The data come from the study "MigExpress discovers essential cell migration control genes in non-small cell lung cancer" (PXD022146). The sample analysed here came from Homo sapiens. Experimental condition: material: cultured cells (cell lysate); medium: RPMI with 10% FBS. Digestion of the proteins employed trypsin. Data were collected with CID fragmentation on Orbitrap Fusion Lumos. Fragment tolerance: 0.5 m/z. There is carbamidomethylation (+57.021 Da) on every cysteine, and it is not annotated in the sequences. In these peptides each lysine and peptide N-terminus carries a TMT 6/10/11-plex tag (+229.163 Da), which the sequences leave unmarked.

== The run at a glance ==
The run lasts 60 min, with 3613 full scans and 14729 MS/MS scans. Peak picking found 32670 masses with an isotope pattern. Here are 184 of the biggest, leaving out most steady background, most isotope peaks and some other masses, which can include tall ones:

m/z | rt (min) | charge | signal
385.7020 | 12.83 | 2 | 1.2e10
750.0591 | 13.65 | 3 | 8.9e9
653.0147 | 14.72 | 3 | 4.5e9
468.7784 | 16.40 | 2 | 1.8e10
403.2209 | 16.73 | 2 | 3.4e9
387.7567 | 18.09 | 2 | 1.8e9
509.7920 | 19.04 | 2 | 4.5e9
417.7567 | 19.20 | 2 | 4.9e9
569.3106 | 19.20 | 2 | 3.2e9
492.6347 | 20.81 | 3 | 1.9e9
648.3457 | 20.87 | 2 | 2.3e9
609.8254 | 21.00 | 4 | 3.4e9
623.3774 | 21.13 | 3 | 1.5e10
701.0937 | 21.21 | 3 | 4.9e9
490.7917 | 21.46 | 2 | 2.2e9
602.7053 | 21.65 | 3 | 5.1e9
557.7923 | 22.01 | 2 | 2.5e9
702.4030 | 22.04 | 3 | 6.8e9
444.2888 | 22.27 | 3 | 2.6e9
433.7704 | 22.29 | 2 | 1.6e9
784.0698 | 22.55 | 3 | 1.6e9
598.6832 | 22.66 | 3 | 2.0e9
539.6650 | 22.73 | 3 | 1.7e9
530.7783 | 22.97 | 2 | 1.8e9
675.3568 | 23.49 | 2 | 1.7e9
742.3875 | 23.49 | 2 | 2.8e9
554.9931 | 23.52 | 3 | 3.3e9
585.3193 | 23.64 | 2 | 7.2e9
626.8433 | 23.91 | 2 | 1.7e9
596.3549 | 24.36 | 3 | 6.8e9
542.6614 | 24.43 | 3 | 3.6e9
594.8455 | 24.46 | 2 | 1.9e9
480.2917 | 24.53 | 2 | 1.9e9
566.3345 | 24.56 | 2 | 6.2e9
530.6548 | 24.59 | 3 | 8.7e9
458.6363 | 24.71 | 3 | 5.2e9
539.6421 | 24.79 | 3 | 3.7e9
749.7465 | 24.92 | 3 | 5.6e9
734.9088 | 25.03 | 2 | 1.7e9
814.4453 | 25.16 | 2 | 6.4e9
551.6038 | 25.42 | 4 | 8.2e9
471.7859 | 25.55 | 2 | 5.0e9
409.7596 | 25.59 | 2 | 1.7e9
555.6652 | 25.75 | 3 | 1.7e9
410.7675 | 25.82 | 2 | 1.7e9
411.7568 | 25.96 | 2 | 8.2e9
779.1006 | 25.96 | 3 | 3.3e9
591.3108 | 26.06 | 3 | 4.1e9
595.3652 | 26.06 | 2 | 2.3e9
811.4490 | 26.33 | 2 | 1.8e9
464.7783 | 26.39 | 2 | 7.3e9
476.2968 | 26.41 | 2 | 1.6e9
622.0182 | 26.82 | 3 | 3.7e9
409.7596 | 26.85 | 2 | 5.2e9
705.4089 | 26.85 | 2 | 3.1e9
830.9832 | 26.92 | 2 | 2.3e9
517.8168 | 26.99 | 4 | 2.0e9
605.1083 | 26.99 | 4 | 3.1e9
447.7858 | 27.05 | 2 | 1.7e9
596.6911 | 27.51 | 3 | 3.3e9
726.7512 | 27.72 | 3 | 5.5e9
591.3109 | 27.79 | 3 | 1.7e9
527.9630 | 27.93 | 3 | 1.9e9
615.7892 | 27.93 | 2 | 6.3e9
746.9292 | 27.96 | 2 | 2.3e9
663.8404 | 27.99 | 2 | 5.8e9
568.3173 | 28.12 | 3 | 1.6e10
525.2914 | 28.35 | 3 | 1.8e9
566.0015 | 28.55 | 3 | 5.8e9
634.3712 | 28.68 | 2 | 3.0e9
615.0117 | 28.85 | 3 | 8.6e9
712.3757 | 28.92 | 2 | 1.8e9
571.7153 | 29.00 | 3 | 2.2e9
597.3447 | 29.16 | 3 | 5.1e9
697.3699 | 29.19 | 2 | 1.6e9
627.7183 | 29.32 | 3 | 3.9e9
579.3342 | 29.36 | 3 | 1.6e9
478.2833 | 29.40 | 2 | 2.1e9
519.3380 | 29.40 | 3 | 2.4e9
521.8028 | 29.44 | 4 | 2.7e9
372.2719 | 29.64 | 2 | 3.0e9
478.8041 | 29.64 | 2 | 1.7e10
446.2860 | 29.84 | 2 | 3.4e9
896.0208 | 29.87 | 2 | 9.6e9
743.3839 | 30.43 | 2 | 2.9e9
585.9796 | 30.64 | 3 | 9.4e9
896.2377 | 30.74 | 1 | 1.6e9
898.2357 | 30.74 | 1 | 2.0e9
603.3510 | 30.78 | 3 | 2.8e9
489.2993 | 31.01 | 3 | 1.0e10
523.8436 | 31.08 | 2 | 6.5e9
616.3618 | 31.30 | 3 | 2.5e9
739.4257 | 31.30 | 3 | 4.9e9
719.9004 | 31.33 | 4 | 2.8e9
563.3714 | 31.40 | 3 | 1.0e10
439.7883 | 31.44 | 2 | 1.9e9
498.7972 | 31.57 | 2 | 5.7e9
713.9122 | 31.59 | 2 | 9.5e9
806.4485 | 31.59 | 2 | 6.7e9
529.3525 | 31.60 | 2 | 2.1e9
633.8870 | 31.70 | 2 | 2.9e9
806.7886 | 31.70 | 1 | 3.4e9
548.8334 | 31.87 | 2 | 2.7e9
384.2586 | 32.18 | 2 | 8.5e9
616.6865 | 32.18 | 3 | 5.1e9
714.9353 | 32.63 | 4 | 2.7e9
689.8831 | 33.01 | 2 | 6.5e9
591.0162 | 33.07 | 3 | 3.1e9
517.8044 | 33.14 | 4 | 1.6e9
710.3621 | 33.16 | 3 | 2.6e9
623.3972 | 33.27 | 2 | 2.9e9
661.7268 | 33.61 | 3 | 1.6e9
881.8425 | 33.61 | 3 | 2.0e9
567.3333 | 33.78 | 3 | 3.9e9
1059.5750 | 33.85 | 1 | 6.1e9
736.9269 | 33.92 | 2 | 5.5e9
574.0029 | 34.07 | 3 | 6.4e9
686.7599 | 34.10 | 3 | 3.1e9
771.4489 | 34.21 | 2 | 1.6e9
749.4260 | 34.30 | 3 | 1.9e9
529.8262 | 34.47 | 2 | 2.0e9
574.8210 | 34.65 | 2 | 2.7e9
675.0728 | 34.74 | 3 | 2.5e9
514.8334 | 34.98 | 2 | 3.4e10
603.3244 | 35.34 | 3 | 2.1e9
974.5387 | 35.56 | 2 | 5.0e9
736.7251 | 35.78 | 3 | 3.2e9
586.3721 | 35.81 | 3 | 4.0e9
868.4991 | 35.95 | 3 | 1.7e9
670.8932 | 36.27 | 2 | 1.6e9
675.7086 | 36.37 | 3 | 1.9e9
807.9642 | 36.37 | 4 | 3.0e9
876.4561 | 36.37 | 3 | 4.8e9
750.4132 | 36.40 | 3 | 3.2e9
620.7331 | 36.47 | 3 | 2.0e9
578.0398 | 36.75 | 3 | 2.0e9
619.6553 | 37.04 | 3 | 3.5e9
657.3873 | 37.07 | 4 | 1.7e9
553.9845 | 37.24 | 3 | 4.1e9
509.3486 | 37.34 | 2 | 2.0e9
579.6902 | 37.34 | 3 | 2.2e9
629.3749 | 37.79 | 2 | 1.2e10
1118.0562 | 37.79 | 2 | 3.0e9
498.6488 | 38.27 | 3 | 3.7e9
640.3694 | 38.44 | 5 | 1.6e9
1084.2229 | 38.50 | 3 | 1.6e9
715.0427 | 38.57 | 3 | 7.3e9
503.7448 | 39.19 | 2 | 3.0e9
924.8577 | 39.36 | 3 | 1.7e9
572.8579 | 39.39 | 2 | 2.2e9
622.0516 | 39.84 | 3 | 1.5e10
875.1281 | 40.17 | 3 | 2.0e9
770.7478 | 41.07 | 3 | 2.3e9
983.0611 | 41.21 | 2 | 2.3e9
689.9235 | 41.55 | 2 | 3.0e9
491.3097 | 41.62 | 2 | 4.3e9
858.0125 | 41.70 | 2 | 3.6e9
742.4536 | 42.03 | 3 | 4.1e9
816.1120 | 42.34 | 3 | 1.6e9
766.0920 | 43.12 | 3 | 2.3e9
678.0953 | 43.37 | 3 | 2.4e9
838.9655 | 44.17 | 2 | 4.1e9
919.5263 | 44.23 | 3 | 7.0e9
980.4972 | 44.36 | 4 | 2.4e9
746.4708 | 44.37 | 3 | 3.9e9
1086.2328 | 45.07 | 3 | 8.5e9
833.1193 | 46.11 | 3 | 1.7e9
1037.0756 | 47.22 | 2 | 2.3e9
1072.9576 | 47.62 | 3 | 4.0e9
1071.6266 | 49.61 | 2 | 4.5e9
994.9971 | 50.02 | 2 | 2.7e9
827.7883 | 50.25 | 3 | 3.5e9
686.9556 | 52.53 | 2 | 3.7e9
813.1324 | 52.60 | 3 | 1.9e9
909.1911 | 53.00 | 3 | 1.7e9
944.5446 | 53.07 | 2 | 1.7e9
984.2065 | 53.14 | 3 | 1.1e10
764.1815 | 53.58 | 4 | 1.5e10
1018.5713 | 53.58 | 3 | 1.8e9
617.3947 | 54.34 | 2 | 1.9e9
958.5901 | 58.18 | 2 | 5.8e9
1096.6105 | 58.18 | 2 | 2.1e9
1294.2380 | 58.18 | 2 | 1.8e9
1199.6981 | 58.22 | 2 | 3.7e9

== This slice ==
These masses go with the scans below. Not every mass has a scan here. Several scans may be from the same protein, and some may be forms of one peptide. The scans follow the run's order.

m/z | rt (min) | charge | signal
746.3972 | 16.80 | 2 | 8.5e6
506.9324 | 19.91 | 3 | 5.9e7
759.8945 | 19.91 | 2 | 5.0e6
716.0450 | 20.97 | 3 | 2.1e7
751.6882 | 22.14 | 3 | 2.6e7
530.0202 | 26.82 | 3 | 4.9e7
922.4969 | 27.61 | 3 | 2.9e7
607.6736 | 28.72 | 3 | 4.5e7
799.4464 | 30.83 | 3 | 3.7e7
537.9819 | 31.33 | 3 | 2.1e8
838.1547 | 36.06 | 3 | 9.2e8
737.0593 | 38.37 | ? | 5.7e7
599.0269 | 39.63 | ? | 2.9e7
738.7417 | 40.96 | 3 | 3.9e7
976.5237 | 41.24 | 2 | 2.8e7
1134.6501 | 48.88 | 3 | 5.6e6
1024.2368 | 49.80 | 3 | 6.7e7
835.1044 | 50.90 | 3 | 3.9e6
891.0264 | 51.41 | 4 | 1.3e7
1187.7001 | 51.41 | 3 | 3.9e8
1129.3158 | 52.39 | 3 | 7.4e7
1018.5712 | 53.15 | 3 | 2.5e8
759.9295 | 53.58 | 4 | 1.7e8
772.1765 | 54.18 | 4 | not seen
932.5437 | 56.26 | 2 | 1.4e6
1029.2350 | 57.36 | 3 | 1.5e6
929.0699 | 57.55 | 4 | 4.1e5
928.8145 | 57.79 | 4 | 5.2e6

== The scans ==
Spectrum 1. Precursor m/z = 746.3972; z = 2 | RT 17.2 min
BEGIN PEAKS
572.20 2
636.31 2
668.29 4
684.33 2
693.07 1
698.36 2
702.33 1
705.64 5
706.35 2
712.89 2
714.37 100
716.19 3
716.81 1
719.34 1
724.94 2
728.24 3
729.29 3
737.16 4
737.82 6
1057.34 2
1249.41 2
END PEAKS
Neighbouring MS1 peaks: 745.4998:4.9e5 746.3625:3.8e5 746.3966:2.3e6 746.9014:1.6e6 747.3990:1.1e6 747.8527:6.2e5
Peak labels: b3 572.20, precursor-H2O^2 737.16, b7 1057.34
Call: VNEAREELM(+15.99)R
Conf.: 90%
Lower-ranked matches: none close
Source protein: ADP-ribosylation factor 1 (ARF1, P84077) (or a close relative)

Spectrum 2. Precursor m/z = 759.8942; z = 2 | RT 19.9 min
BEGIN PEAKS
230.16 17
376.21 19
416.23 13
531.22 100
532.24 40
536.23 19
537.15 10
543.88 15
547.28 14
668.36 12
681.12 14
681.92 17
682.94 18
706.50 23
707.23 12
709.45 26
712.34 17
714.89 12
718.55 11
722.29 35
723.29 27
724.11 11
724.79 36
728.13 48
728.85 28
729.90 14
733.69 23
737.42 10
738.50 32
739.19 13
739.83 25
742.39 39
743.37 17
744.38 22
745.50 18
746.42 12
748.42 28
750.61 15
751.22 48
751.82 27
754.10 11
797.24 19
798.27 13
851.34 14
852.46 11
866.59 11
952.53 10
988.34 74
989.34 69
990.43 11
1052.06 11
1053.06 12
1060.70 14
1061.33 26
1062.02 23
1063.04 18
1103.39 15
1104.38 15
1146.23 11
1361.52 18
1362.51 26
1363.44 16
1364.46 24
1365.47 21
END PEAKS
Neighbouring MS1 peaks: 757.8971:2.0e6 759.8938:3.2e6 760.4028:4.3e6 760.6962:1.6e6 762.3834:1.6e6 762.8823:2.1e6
Peak labels: y1 376.21, b1 416.23, b2 531.22, b2 iso1 532.24, y2 536.23, b3 668.36, y4 722.29, precursor-H2O^2 751.22, b4 797.24, y5 851.34, y6 988.34, y7 1103.39
Call: WDHESVCK
Conf.: 99%
Lower-ranked matches: none close
Source protein: Luc7-like protein 3 (LUC7L3, O95232)

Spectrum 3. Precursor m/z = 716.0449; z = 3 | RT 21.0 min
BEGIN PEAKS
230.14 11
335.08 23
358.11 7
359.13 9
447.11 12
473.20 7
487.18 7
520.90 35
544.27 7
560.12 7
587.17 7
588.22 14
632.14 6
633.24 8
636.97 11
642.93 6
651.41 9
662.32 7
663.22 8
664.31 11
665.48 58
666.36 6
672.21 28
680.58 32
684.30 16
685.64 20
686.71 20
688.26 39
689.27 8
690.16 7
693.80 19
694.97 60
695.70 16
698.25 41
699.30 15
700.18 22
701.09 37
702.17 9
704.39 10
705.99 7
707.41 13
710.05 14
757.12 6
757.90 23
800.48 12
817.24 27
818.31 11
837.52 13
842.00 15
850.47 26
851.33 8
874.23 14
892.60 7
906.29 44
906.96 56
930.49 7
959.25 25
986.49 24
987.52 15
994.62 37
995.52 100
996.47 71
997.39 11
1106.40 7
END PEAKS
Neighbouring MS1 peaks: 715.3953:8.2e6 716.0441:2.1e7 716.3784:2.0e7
Peak labels: y2 335.08, y3-NH3 447.11, b2 473.20, y11^3 487.18, b3 560.12, y8^2 588.22, y5 632.14, y9^2 636.97, y10^2 665.48, b4 688.26, b4 iso1 689.27, precursor-H2O^3 710.05, b10^2 757.90, b5 817.24, b5 iso1 818.31, y13^2 837.52, b12^2 842.00, b6 874.23, b13^2 906.96, y14^2 930.49, b14^2 986.49
Call: GWSQEGPVKSPAECR
Conf.: 99%
Lower-ranked matches: none close
Source protein: 182 kDa tankyrase-1-binding protein (TNKS1BP1, Q9C0C2)

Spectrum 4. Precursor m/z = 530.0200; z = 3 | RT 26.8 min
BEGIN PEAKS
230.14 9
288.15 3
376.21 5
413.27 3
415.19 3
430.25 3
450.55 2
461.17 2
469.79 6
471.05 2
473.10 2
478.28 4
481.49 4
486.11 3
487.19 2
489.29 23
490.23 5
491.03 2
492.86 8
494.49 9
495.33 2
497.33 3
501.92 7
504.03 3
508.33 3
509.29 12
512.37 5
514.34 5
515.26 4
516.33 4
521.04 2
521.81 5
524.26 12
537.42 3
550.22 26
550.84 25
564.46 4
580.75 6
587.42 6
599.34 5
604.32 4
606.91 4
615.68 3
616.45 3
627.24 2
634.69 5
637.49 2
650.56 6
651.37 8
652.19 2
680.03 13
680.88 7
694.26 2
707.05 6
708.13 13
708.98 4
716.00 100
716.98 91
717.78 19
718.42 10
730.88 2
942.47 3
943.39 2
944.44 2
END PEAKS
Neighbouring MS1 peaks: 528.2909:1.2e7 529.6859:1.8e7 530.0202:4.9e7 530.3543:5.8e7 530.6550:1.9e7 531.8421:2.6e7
Peak labels: y1 376.21, b2 415.19, y4^2 481.49, y2 489.29, y2 iso1 490.23, b5^2 492.86, b3-NH3 497.33, b3 514.34, precursor-H2O^3 524.26, b6^2 550.22, y3 604.32, b7^2 606.91
Call: GQVLKDLK
Conf.: 99%
Lower-ranked matches: none close
Source protein: Alpha-2-macroglobulin (A2M, Q7SIH1, Bos taurus), a common contaminant

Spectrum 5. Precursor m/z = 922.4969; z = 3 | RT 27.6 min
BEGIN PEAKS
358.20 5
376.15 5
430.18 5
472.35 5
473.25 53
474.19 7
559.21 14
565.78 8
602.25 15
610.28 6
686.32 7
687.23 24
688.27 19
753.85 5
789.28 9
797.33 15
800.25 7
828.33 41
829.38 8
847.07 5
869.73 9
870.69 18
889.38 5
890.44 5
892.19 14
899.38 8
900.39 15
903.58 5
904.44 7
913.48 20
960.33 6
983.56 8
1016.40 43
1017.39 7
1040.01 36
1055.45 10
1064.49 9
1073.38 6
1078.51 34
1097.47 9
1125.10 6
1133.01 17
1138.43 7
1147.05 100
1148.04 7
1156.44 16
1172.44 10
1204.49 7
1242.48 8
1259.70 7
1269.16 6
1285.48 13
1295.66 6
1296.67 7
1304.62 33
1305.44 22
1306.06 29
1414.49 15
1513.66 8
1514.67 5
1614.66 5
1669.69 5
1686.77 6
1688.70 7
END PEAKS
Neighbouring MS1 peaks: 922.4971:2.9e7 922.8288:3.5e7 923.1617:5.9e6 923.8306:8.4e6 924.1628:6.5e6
Peak labels: y1 376.15, y2 or b2 473.25, y5^2 565.78, y3 610.28, b4 687.23, y9^2 or b16^3 797.33, b5 800.25, y10^2 847.07, b13^2 900.39, y11^2 903.58, b6 960.33, y12^2 983.56, y13^2 1040.01, b7-H2O 1055.45, b7 1073.38, b14^2 1078.51, y14^2 1097.47, y15^2 or b15^2 1147.05, b8 1172.44, y16^2 1204.49, b9-NH3 or y6-NH3 1242.48
Call: QDVDLCLVSSCEYKHPK
Conf.: 99%
Lower-ranked matches: none close
Source protein: Microtubule-associated protein 1B (MAP1B, P46821)

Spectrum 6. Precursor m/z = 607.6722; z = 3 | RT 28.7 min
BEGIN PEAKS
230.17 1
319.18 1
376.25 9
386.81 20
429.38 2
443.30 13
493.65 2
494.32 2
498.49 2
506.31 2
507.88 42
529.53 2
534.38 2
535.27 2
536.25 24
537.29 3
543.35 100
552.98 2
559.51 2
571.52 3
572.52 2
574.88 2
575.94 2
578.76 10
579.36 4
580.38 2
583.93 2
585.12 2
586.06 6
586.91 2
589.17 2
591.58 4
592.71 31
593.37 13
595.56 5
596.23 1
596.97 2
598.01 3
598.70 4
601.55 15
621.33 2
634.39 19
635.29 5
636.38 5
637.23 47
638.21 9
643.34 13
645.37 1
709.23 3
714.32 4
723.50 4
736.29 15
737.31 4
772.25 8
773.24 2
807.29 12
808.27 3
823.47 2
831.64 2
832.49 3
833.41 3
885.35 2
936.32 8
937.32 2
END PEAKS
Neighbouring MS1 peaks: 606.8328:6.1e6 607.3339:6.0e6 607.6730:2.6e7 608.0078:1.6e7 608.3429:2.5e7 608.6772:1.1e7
Peak labels: y1 376.25, b4^2 386.81, b5^2 443.30, b2 506.31, b6^2 507.88, y2 536.25, y2 iso1 537.29, b7^2 543.35, b8^2 592.71, precursor-H2O^3 601.55, b9-H2O^2 634.39, y3 637.23, y3 iso1 638.21, b9^2 643.34, b10^2 723.50, y4 736.29, y4 iso1 737.31, b4 772.25, b4 iso1 773.24, y5 807.29, y5 iso1 808.27, b5 885.35, y6 936.32, y6 iso1 937.32
Call: YIEHLEAVTCK
Conf.: 99%
Lower-ranked matches: none close
Source protein: Amphiregulin (AREG, P15514)

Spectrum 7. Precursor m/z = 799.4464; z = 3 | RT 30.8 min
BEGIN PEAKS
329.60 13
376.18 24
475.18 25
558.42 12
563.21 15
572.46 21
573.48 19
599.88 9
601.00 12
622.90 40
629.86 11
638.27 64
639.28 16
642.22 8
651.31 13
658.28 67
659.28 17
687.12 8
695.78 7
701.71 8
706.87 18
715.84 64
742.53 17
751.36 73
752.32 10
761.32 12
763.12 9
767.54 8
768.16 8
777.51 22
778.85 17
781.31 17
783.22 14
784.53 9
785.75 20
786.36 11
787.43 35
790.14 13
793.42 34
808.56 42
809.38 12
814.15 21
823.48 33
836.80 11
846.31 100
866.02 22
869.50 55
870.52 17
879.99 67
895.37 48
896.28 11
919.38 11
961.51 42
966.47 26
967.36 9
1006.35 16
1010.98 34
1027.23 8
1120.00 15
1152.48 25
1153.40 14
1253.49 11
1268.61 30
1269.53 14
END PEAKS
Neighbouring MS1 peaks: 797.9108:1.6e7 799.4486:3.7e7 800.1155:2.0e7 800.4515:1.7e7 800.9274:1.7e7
Peak labels: y1 376.18, y2 475.18, b9-H2O^2 563.21, b9^2 572.46, b10^2 622.90, y3 638.27, y3 iso1 639.28, b11-H2O^2 642.22, b11^2 651.31, y11^2 695.78, b12-H2O^2 706.87, b12^2 715.84, y4 751.36, y4 iso1 752.32, b5 761.32, b14-H2O^2 785.75, y13^2 790.14, precursor-H2O^3 793.42, y5 808.56, y5 iso1 809.38, b15^2 823.48, b16^2 879.99, y6 895.37, y6 iso1 896.28, b7 919.38, b17^2 961.51, y7 966.47, y7 iso1 967.36, b8 1006.35, b18^2 1010.98, y9 1152.48, y9 iso1 1153.40, y10 1253.49
Call: IVGYVGTSHTGEASGIYVK
Conf.: 99%
Lower-ranked matches: none close
Source protein: InaD-like protein (PATJ, Q8NI35)

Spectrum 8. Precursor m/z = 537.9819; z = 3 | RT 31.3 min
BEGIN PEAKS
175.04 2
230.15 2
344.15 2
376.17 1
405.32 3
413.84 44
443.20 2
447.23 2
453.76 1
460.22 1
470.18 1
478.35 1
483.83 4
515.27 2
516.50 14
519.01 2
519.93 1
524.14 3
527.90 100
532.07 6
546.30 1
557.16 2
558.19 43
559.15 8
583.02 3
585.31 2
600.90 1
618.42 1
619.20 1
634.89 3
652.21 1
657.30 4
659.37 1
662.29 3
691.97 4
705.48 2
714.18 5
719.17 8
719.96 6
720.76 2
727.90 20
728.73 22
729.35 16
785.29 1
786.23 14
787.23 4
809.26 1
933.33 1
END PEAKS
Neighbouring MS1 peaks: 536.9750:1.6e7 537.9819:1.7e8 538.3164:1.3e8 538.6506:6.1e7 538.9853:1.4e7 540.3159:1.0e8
Peak labels: b1 344.15, y4^2 413.84, b2 443.20, y2-NH3 515.27, y6^2 527.90, b3 558.19, b3 iso1 559.15, y8^2 634.89, b4 657.30, y3-NH3 662.29, b5 786.23, b5 iso1 787.23
Call: NVDVEFFKR
Conf.: 99%
Lower-ranked matches: none close
Source protein: Microtubule-associated protein 1B (MAP1B, P46821)

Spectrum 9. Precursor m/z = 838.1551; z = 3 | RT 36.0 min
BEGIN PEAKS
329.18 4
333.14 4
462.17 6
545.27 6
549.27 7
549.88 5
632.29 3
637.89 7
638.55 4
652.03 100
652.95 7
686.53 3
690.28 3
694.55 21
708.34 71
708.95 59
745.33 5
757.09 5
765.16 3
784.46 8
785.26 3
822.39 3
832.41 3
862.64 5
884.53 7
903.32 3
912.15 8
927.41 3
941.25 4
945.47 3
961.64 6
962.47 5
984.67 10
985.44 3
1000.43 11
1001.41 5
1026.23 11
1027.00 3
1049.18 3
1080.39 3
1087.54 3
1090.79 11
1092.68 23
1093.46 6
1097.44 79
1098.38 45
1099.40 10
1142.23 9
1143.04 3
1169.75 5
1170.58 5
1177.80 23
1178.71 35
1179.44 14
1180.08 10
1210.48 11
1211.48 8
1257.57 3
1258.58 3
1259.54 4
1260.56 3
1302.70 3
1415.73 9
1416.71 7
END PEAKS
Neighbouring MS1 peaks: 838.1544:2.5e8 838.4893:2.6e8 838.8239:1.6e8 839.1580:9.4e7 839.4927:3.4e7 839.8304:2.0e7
Peak labels: b1 329.18, y3 333.14, y4 462.17, b3 545.27, y10^2 549.27, b4 632.29, b8^2 652.03, y6 690.28, b9^2 708.34, b5 745.33, b10^2 757.09, y12^2 784.46, b12^2 862.64, y14^2 884.53, y8 903.32, b13^2 912.15, b7-H2O 927.41, b7 945.47, b14^2 961.64, y16^2 984.67, y9 1000.43, y9 iso1 1001.41, b15^2 1026.23, y17^2 1049.18, b16^2 1090.79, y18^2 1092.68, y10 1097.44, y10 iso1 1098.38, b18^2 1169.75, y11 1210.48, y11 iso1 1211.48, b8 1302.70, b9 1415.73, b9 iso1 1416.71
Call: VSESLSLKLPPNVVEESAR
Conf.: 99%
Lower-ranked matches: none close
Source protein: Alpha-2-macroglobulin (A2M, Q7SIH1, Bos taurus), a common contaminant

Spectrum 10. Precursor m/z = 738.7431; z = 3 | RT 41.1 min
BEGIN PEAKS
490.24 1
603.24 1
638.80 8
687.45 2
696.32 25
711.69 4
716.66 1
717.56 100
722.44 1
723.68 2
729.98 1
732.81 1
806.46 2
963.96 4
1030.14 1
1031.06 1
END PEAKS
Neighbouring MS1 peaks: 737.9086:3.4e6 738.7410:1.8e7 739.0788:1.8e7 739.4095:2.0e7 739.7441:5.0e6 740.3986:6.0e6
Peak labels: y9^2 696.32
Call: M(+15.99)M(+15.99)ALDREVQYLLNK
Conf.: 90%
Lower-ranked matches: none close
Source protein: Hypoxia up-regulated protein 1 (HYOU1, Q9Y4L1)

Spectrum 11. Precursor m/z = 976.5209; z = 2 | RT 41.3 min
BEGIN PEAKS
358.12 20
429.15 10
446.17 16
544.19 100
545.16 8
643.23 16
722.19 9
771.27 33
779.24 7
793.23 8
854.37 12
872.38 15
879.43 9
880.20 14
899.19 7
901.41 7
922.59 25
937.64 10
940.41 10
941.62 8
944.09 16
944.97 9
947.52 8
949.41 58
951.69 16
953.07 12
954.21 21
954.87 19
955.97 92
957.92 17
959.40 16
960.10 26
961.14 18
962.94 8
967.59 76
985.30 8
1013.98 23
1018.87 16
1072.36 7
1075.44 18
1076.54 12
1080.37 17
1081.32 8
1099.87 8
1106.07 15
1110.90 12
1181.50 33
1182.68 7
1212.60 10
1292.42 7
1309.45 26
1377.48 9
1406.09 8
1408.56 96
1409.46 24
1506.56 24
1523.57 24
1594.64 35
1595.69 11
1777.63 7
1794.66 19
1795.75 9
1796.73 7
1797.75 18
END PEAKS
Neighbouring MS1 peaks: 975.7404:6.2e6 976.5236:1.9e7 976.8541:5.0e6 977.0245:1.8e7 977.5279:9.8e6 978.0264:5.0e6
Peak labels: b1 358.12, b2 429.15, y4 446.17, b3 544.19, b3 iso1 545.16, b4 643.23, y6 722.19, b5 771.27, y7 793.23, b6-H2O 854.37, b6 872.38, y8 880.20, precursor-H2O^2 967.59, b7 985.30, b8 1072.36, y10 1080.37, y10 iso1 1081.32, y11 1181.50, y11 iso1 1182.68, y12-NH3 1292.42, y12 1309.45, b11 1377.48, y13 1408.56, y13 iso1 1409.46, b12 or y14-NH3 1506.56, y14 1523.57, y15 1594.64, y15 iso1 1595.69, b15 1777.63
Call: QADVQTLSSAFEAVTR
Conf.: 99%
Lower-ranked matches: none close
Source protein: Membrane-associated phosphatidylinositol transfer protein 1 (PITPNM1, O00562)

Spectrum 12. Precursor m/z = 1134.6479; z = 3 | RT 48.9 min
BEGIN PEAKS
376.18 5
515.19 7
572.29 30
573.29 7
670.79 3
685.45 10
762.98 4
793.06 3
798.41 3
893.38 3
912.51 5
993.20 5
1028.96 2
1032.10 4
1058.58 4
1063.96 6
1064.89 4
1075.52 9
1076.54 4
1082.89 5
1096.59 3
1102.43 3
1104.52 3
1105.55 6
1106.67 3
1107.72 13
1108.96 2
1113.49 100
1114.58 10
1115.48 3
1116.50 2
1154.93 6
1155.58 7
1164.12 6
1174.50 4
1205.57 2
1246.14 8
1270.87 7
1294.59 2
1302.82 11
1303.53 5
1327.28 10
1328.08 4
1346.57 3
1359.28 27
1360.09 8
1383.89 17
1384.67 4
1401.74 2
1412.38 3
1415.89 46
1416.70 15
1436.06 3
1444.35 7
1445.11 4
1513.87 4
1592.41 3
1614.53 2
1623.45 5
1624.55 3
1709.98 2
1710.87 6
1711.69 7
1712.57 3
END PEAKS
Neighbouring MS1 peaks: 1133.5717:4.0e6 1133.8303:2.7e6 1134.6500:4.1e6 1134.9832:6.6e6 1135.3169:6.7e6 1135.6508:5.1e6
Peak labels: y1 376.18, b3 515.19, y3 572.29, y3 iso1 573.29, y4 685.45, b12^2 793.06, y5 798.41, y6 912.51, b16^2 993.20, y7-NH3 1058.58, b18^2 1063.96, y7 1075.52, y7 iso1 1076.54, b20^2 1164.12, b21^2 1246.14, b22^2 1302.82, b23^2 1359.28, b24^2 1415.89, y24^2 1444.35, b26^2 1513.87
Call: AVDQSVLLM(+15.99)RPEAELSAATVYNLLPVK
Conf.: 99%
Lower-ranked matches: none close
Source protein: Alpha-2-macroglobulin (A2M, Q7SIH1, Bos taurus), a common contaminant

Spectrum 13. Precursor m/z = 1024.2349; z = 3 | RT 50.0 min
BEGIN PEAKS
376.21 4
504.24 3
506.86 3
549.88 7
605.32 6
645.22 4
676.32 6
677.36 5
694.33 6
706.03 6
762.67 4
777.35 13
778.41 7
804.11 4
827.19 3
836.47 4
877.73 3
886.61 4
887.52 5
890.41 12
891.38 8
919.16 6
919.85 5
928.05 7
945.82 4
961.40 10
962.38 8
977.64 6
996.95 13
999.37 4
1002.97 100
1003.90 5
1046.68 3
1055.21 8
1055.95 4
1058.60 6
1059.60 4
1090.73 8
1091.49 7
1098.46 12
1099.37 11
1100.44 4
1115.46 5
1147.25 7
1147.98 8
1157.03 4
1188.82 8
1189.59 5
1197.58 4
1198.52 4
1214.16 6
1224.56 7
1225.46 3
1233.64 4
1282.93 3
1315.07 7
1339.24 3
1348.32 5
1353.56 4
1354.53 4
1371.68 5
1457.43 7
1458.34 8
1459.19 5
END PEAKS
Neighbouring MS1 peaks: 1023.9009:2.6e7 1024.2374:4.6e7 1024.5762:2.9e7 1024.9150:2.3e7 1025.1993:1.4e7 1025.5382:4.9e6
Peak labels: y1 376.21, y2 504.24, y3 605.32, b4 694.33, y5 777.35, y5 iso1 778.41, y6 890.41, y6 iso1 891.38, y7 961.40, y7 iso1 962.38, b17^2 1055.21, y8 1098.46, y20^2 or b20-H2O^2 1188.82, b9 1224.56, b9 iso1 1225.46, b10 1353.56
Call: VIHDNFGIVEGLM(+15.99)TTVHAITATQK via the M+1 peak
Conf.: 75%
Lower-ranked matches: none close
Source protein: Glyceraldehyde-3-phosphate dehydrogenase (GAPDH, P04406), if the peptide is right

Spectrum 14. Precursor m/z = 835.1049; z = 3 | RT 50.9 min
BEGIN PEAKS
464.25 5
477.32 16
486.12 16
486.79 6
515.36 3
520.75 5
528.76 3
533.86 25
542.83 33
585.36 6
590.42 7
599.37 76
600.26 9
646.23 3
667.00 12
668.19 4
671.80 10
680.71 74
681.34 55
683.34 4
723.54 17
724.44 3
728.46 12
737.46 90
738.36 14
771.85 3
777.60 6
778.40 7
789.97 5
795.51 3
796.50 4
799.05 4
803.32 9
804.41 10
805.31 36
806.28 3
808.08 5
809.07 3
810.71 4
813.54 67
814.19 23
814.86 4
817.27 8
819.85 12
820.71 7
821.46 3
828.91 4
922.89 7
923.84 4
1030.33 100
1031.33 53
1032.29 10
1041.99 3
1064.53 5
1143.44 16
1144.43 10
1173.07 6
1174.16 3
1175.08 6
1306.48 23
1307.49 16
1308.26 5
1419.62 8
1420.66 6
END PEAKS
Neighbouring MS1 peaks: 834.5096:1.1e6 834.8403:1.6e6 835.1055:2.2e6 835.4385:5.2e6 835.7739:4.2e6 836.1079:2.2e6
Peak labels: b7-H2O^2 477.32, b7^2 486.12, b3 515.36, b8-H2O^2 533.86, b8^2 542.83, b9^2 599.37, b4 646.23, b10-H2O^2 671.80, b10^2 680.71, y5 683.34, b11-H2O^2 728.46, b11^2 737.46, y13^2 817.27, y8 1030.33, y8 iso1 1031.33, b16^2 1041.99, y9 1143.44, y9 iso1 1144.43, y10 1306.48, y10 iso1 1307.49, y11 1419.62, y11 iso1 1420.66
Call: DAVMSHTLIYIPSYFDFVR
Conf.: 99%
Lower-ranked matches: none close
Source protein: U3 small nucleolar RNA-associated protein 25 homolog (UTP25, Q68CQ4)

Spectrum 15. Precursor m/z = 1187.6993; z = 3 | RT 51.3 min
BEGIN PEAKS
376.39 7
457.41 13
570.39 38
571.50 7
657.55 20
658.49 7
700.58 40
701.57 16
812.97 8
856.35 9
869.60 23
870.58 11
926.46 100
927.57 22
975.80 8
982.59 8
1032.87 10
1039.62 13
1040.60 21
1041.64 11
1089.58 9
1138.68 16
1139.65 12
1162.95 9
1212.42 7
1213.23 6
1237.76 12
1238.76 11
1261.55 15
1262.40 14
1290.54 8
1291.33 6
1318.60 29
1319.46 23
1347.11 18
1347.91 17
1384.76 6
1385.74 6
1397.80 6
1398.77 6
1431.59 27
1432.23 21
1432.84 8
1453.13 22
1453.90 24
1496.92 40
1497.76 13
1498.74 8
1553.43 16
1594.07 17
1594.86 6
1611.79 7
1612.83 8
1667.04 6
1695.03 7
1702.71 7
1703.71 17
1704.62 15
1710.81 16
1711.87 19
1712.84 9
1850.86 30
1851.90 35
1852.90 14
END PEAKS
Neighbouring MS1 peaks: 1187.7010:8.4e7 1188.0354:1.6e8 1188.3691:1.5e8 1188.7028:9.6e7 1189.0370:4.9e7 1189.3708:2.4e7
Peak labels: y1 376.39, b2 457.41, b3 570.39, b3 iso1 571.50, b4 657.55, b4 iso1 658.49, y4 700.58, y4 iso1 701.57, y10^2 812.97, b14^2 856.35, b6 869.60, b6 iso1 870.58, y6 926.46, y6 iso1 927.57, y13^2 975.80, b7 982.59, y14^2 1032.87, b8 1039.62, y7 1040.60, y7 iso1 1041.64, y15^2 1089.58, b9 1138.68, b9 iso1 1139.65, y16^2 1162.95, y17^2 1212.42, b10 1237.76, b10 iso1 1238.76, b19^2 or y18^2 1261.55, y19^2 1290.54, b20^2 1318.60, y20^2 1347.11, b11 1384.76, b11 iso1 1385.74, y8 1397.80, y8 iso1 1398.77, b22^2 1431.59, y22^2 1453.13, b13 1611.79, b13 iso1 1612.83, b14 1710.81, b14 iso1 1711.87, y12 1850.86, y12 iso1 1851.90
Call: NLISPDLGVVFLNVPENLKNPEPNIK
Conf.: 99%
Lower-ranked matches: none close
Source protein: Microtubule-associated protein 1B (MAP1B, P46821)

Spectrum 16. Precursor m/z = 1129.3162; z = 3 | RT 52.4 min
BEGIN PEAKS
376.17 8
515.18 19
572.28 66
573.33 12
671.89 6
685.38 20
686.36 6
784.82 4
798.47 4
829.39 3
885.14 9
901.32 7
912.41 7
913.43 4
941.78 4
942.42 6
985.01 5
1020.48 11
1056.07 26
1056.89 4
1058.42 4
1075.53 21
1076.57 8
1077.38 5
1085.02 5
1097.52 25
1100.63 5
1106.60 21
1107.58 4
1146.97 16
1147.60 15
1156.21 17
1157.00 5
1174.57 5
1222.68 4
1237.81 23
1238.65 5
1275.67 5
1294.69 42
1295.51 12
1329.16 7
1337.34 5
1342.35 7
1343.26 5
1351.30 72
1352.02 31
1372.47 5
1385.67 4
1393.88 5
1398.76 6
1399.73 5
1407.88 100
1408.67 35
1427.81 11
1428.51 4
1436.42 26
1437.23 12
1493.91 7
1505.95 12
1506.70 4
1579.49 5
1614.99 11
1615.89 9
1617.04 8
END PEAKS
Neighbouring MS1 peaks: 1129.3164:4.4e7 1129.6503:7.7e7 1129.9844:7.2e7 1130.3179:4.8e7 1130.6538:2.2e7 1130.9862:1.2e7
Against scan 12, this peptide measures about 16.00 Da lighter. The peaks in common include that scan's b3, y1, y3, y4, y5, y6 and y7. Moved by the same mass, divided by the ion's charge: that scan's b12^2 to 784.82, b16^2 to 985.01, b18^2 to 1056.07, b20^2 to 1156.21, b21^2 to 1237.81.
Peak labels: y1 376.17, b3 515.18, y3 572.28, y3 iso1 573.33, b10^2 671.89, y4 685.38, y4 iso1 686.36, b12^2 784.82, y5 798.47, b6 829.39, b14^2 885.14, y6 912.41, y6 iso1 913.43, b7 942.42, b16^2 985.01, b17^2 1020.48, b18^2 1056.07, y7 1075.53, y7 iso1 1076.57, b19-H2O^2 1097.52, y18^2 1100.63, b19^2 1106.60, b20-H2O^2 1146.97, b20^2 1156.21, y8 1174.57, y20^2 1222.68, b21^2 1237.81, y9 1275.67, b22^2 1294.69, y22^2 1329.16, b23^2 1351.30, y23^2 1372.47, b24-H2O^2 1398.76, b24^2 1407.88, y24^2 1436.42, y25^2 1493.91, b26^2 1505.95
Call: AVDQSVLLMRPEAELSAATVYNLLPVK
Conf.: 99%
Lower-ranked matches: none close
Source protein: Alpha-2-macroglobulin (A2M, Q7SIH1, Bos taurus), a common contaminant

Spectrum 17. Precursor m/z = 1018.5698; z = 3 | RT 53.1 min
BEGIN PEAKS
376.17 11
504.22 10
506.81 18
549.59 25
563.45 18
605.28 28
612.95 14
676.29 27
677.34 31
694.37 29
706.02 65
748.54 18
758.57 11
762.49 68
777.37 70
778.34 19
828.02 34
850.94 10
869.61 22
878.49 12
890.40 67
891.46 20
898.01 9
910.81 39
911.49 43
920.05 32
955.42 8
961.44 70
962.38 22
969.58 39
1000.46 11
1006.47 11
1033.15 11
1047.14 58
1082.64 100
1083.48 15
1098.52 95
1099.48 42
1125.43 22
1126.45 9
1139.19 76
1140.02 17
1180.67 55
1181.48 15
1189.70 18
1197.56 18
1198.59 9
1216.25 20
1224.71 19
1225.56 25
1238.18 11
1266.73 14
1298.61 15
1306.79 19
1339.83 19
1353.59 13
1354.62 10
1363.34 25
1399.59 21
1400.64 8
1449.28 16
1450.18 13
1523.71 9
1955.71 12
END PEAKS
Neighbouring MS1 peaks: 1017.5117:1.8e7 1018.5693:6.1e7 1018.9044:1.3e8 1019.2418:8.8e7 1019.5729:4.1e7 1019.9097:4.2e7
Peak labels: y1 376.17, y2 504.22, b7^2 506.81, b8^2 563.45, y3 605.28, b9^2 612.95, y4 676.29, b10^2 677.34, b4 694.37, b11^2 706.02, b12^2 762.49, y5 777.37, y5 iso1 778.34, b13^2 828.02, y14^2 or b22^3 850.94, b14^2 878.49, y6 890.40, y6 iso1 891.46, b15-H2O^2 920.05, b6 955.42, y7 961.44, y7 iso1 962.38, b16-H2O^2 969.58, b17^2 1047.14, b18^2 1082.64, y8 1098.52, y8 iso1 1099.48, b8 1125.43, b8 iso1 1126.45, b19^2 1139.19, y20^2 1180.67, b20^2 1189.70, y9 1197.56, y9 iso1 1198.59, b21-H2O^2 1216.25, b21^2 1225.56, y21^2 1238.18, b22-H2O^2 1266.73, y10 1298.61, y22^2 1306.79, b23^2 1339.83, b10 1353.59, b10 iso1 1354.62, y23^2 1363.34, y11 1399.59, y11 iso1 1400.64, b12 1523.71
Call: VIHDNFGIVEGLMTTVHAITATQK
Conf.: 99%
Lower-ranked matches: none close
Source protein: Glyceraldehyde-3-phosphate dehydrogenase (GAPDH, P04406)

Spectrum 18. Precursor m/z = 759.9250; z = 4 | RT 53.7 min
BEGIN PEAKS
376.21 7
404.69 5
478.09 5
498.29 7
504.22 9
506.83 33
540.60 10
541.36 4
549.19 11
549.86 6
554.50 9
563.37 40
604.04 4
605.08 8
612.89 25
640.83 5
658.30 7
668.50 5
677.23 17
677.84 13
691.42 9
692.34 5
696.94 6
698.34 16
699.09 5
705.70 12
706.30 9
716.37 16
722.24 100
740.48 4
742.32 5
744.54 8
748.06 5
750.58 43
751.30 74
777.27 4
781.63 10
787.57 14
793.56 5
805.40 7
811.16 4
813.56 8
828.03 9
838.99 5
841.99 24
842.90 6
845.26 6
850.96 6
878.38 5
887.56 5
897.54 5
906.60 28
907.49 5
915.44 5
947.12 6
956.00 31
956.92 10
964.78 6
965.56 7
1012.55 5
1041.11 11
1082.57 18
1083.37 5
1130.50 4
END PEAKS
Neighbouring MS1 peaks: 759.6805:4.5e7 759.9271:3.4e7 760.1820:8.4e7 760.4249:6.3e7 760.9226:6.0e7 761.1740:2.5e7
Peak labels: none made
Call: unassigned

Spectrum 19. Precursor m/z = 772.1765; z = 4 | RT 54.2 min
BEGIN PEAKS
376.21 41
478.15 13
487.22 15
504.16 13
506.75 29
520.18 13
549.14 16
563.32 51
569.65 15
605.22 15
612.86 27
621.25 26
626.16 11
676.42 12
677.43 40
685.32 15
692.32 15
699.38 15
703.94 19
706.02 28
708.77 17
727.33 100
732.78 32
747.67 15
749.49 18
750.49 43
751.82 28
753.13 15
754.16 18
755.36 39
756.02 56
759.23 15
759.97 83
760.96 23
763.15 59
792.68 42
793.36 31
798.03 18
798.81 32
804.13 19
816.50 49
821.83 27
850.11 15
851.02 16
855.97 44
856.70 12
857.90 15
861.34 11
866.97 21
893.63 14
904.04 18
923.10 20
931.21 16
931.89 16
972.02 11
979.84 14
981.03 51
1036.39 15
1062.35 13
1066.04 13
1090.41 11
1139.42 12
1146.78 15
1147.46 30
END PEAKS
Peak labels: none made
Call: no reliable match

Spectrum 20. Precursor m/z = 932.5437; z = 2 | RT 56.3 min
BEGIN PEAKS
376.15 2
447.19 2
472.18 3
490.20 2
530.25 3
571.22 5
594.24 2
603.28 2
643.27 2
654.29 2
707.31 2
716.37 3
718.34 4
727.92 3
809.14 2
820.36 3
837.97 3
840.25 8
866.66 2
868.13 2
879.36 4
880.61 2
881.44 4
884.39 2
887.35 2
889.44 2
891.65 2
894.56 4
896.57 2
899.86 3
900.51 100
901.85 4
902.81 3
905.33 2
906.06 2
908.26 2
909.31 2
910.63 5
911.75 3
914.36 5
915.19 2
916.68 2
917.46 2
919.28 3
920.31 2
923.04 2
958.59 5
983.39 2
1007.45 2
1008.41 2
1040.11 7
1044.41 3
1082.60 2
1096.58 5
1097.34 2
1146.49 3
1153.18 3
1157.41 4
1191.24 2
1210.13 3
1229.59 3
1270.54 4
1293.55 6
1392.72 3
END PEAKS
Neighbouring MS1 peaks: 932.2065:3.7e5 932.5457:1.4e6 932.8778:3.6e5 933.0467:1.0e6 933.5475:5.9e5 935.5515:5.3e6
Peak labels: y1 376.15, y2 447.19, b2 472.18, b3 571.22, y3 594.24, y4 707.31, b4 718.34, y5 820.36, b5 881.44, y6 983.39, b6 1044.41, y7 1146.49, b7 1157.41, b8 1270.54, y8 1293.55, y9 1392.72
Call: ELVFYYLIM(+15.99)AK
Conf.: 90%
Lower-ranked matches: none close
Source protein: Alpha-2-macroglobulin (A2M, Q7SIH1, Bos taurus), a common contaminant

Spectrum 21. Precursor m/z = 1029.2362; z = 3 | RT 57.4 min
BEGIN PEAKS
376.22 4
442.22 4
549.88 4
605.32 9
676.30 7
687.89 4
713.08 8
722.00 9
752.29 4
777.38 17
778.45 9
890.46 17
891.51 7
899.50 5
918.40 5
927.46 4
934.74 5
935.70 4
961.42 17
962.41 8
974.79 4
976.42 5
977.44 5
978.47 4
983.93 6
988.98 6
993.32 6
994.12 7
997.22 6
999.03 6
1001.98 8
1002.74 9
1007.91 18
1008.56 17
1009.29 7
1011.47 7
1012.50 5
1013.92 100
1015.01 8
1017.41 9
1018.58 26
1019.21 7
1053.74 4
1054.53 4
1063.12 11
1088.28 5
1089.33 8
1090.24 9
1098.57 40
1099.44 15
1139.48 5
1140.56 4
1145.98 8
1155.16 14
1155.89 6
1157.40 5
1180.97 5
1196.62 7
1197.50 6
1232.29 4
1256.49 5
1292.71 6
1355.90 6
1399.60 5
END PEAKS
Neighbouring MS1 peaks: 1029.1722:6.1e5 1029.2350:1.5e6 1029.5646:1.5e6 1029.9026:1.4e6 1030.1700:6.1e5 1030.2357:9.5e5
Peak labels: none made
Call: not identified

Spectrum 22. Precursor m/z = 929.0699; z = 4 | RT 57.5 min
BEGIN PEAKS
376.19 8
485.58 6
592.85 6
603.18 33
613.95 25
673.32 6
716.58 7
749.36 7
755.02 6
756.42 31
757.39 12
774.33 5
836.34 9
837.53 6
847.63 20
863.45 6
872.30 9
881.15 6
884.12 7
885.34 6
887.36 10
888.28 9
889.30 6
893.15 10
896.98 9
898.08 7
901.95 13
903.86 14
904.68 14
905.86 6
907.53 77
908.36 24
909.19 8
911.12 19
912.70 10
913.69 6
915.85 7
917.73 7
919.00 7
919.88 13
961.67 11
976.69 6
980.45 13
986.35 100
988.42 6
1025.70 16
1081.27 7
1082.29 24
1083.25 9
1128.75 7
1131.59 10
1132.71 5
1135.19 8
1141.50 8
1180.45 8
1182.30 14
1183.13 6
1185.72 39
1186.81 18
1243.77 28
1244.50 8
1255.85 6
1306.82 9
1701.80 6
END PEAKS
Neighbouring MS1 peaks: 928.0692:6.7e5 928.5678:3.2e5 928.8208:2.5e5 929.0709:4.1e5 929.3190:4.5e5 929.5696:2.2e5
Peak labels: y1 376.19, y7^2 613.95, b4 673.32, y16^3 755.02, y5 756.42, y5 iso1 757.39, b5 774.33, y11^2 847.63, b6 887.36, y13^2 961.67, y22^3 or b22-H2O^3 980.45, b22^3 986.35, b7 988.42, y14^2 1025.70, y15^2 1082.29, y26^3 1128.75, y16^2 1131.59, y17^2 1182.30, b9-NH3 or b19^2 1185.72, b20^2 1243.77, y18^2 1255.85
Call: VTNETLTLTFTVLQDIPVRDLKPAIVK via the M+1 peak
Conf.: 99%
Lower-ranked matches: none close
Source protein: Alpha-2-macroglobulin (A2M, Q7SIH1, Bos taurus), a common contaminant

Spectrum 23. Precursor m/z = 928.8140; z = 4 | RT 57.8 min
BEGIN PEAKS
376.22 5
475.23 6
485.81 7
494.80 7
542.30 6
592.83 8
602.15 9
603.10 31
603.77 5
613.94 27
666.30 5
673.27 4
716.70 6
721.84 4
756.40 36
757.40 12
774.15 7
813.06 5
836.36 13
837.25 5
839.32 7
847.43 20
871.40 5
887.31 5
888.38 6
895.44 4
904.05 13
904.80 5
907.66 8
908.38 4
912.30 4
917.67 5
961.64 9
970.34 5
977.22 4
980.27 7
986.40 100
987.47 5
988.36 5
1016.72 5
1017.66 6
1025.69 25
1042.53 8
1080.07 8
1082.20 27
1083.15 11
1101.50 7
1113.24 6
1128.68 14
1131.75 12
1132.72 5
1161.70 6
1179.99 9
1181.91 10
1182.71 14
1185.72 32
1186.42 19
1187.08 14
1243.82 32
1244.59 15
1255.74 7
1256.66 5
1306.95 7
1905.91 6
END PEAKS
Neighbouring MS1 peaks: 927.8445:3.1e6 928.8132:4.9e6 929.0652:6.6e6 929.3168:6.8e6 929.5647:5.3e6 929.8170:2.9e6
Peak labels: y1 376.22, y2 475.23, b9^2 602.15, y7^2 613.94, b4 673.27, y5 756.40, y11^2 847.43, y19^3 871.40, y12^2 904.05, y13^2 961.64, b22^3 986.40, b7 988.36, y14-H2O^2 1016.72, y14^2 1025.69, b24^3 1042.53, b25^3 1080.07, y15^2 1082.20, b8 1101.50, y26^3 1128.68, y16^2 1131.75, y17^2 1182.71, b19^2 1186.42, b20^2 1243.82, y18^2 1255.74, b15 1905.91
Call: VTNETLTLTFTVLQDIPVRDLKPAIVK
Conf.: 99%
Lower-ranked matches: none close
Source protein: Alpha-2-macroglobulin (A2M, Q7SIH1, Bos taurus), a common contaminant

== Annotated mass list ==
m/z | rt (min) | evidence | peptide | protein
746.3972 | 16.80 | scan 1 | VNEAREELM(+15.99)R | ARF1 (or a close relative)
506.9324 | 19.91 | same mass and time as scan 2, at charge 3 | WDHESVCK | LUC7L3
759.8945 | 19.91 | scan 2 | WDHESVCK | LUC7L3
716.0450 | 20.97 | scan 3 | GWSQEGPVKSPAECR | TNKS1BP1
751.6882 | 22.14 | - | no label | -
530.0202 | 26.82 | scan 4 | GQVLKDLK | A2M of Bos taurus, a contaminant
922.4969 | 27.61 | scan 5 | QDVDLCLVSSCEYKHPK | MAP1B
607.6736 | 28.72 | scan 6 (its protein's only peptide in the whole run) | YIEHLEAVTCK | AREG (rests on one peptide)
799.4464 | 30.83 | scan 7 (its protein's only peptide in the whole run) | IVGYVGTSHTGEASGIYVK | PATJ (rests on one peptide)
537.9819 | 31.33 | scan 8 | NVDVEFFKR | MAP1B
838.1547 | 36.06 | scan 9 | VSESLSLKLPPNVVEESAR | A2M of Bos taurus, a contaminant
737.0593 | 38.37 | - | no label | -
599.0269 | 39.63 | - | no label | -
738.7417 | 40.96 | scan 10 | M(+15.99)M(+15.99)ALDREVQYLLNK | HYOU1
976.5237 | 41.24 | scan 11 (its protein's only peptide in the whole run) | QADVQTLSSAFEAVTR | PITPNM1 (rests on one peptide)
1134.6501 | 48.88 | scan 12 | AVDQSVLLM(+15.99)RPEAELSAATVYNLLPVK | A2M of Bos taurus, a contaminant
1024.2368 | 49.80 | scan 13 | VIHDNFGIVEGLM(+15.99)TTVHAITATQK via the M+1 peak (uncertain) | GAPDH, if the peptide is right
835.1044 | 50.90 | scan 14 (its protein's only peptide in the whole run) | DAVMSHTLIYIPSYFDFVR | UTP25 (rests on one peptide)
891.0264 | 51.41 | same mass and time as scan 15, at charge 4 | NLISPDLGVVFLNVPENLKNPEPNIK | MAP1B
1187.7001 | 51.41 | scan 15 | NLISPDLGVVFLNVPENLKNPEPNIK | MAP1B
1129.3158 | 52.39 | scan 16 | AVDQSVLLMRPEAELSAATVYNLLPVK | A2M of Bos taurus, a contaminant
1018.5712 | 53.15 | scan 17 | VIHDNFGIVEGLMTTVHAITATQK | GAPDH
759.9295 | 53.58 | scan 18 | no label | -
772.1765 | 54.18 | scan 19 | no label | -
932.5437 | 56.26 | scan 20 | ELVFYYLIM(+15.99)AK | A2M of Bos taurus, a contaminant
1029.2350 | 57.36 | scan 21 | no label | -
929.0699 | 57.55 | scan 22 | VTNETLTLTFTVLQDIPVRDLKPAIVK via the M+1 peak | A2M of Bos taurus, a contaminant
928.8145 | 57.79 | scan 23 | VTNETLTLTFTVLQDIPVRDLKPAIVK | A2M of Bos taurus, a contaminant

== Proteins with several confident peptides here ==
- Scans 4, 9, 12, 16, 20, 22 and 23: 5 peptides of Alpha-2-macroglobulin (A2M, Q7SIH1, Bos taurus), a common contaminant. These scans cover residues 484-502, 599-625, 964-982 and 1458-1484 of its 1510 residues.
- Scans 5, 8 and 15: 3 peptides of Microtubule-associated protein 1B (MAP1B, P46821). These scans cover residues 348-373, 2078-2094 and 2371-2379 of its 2468 residues.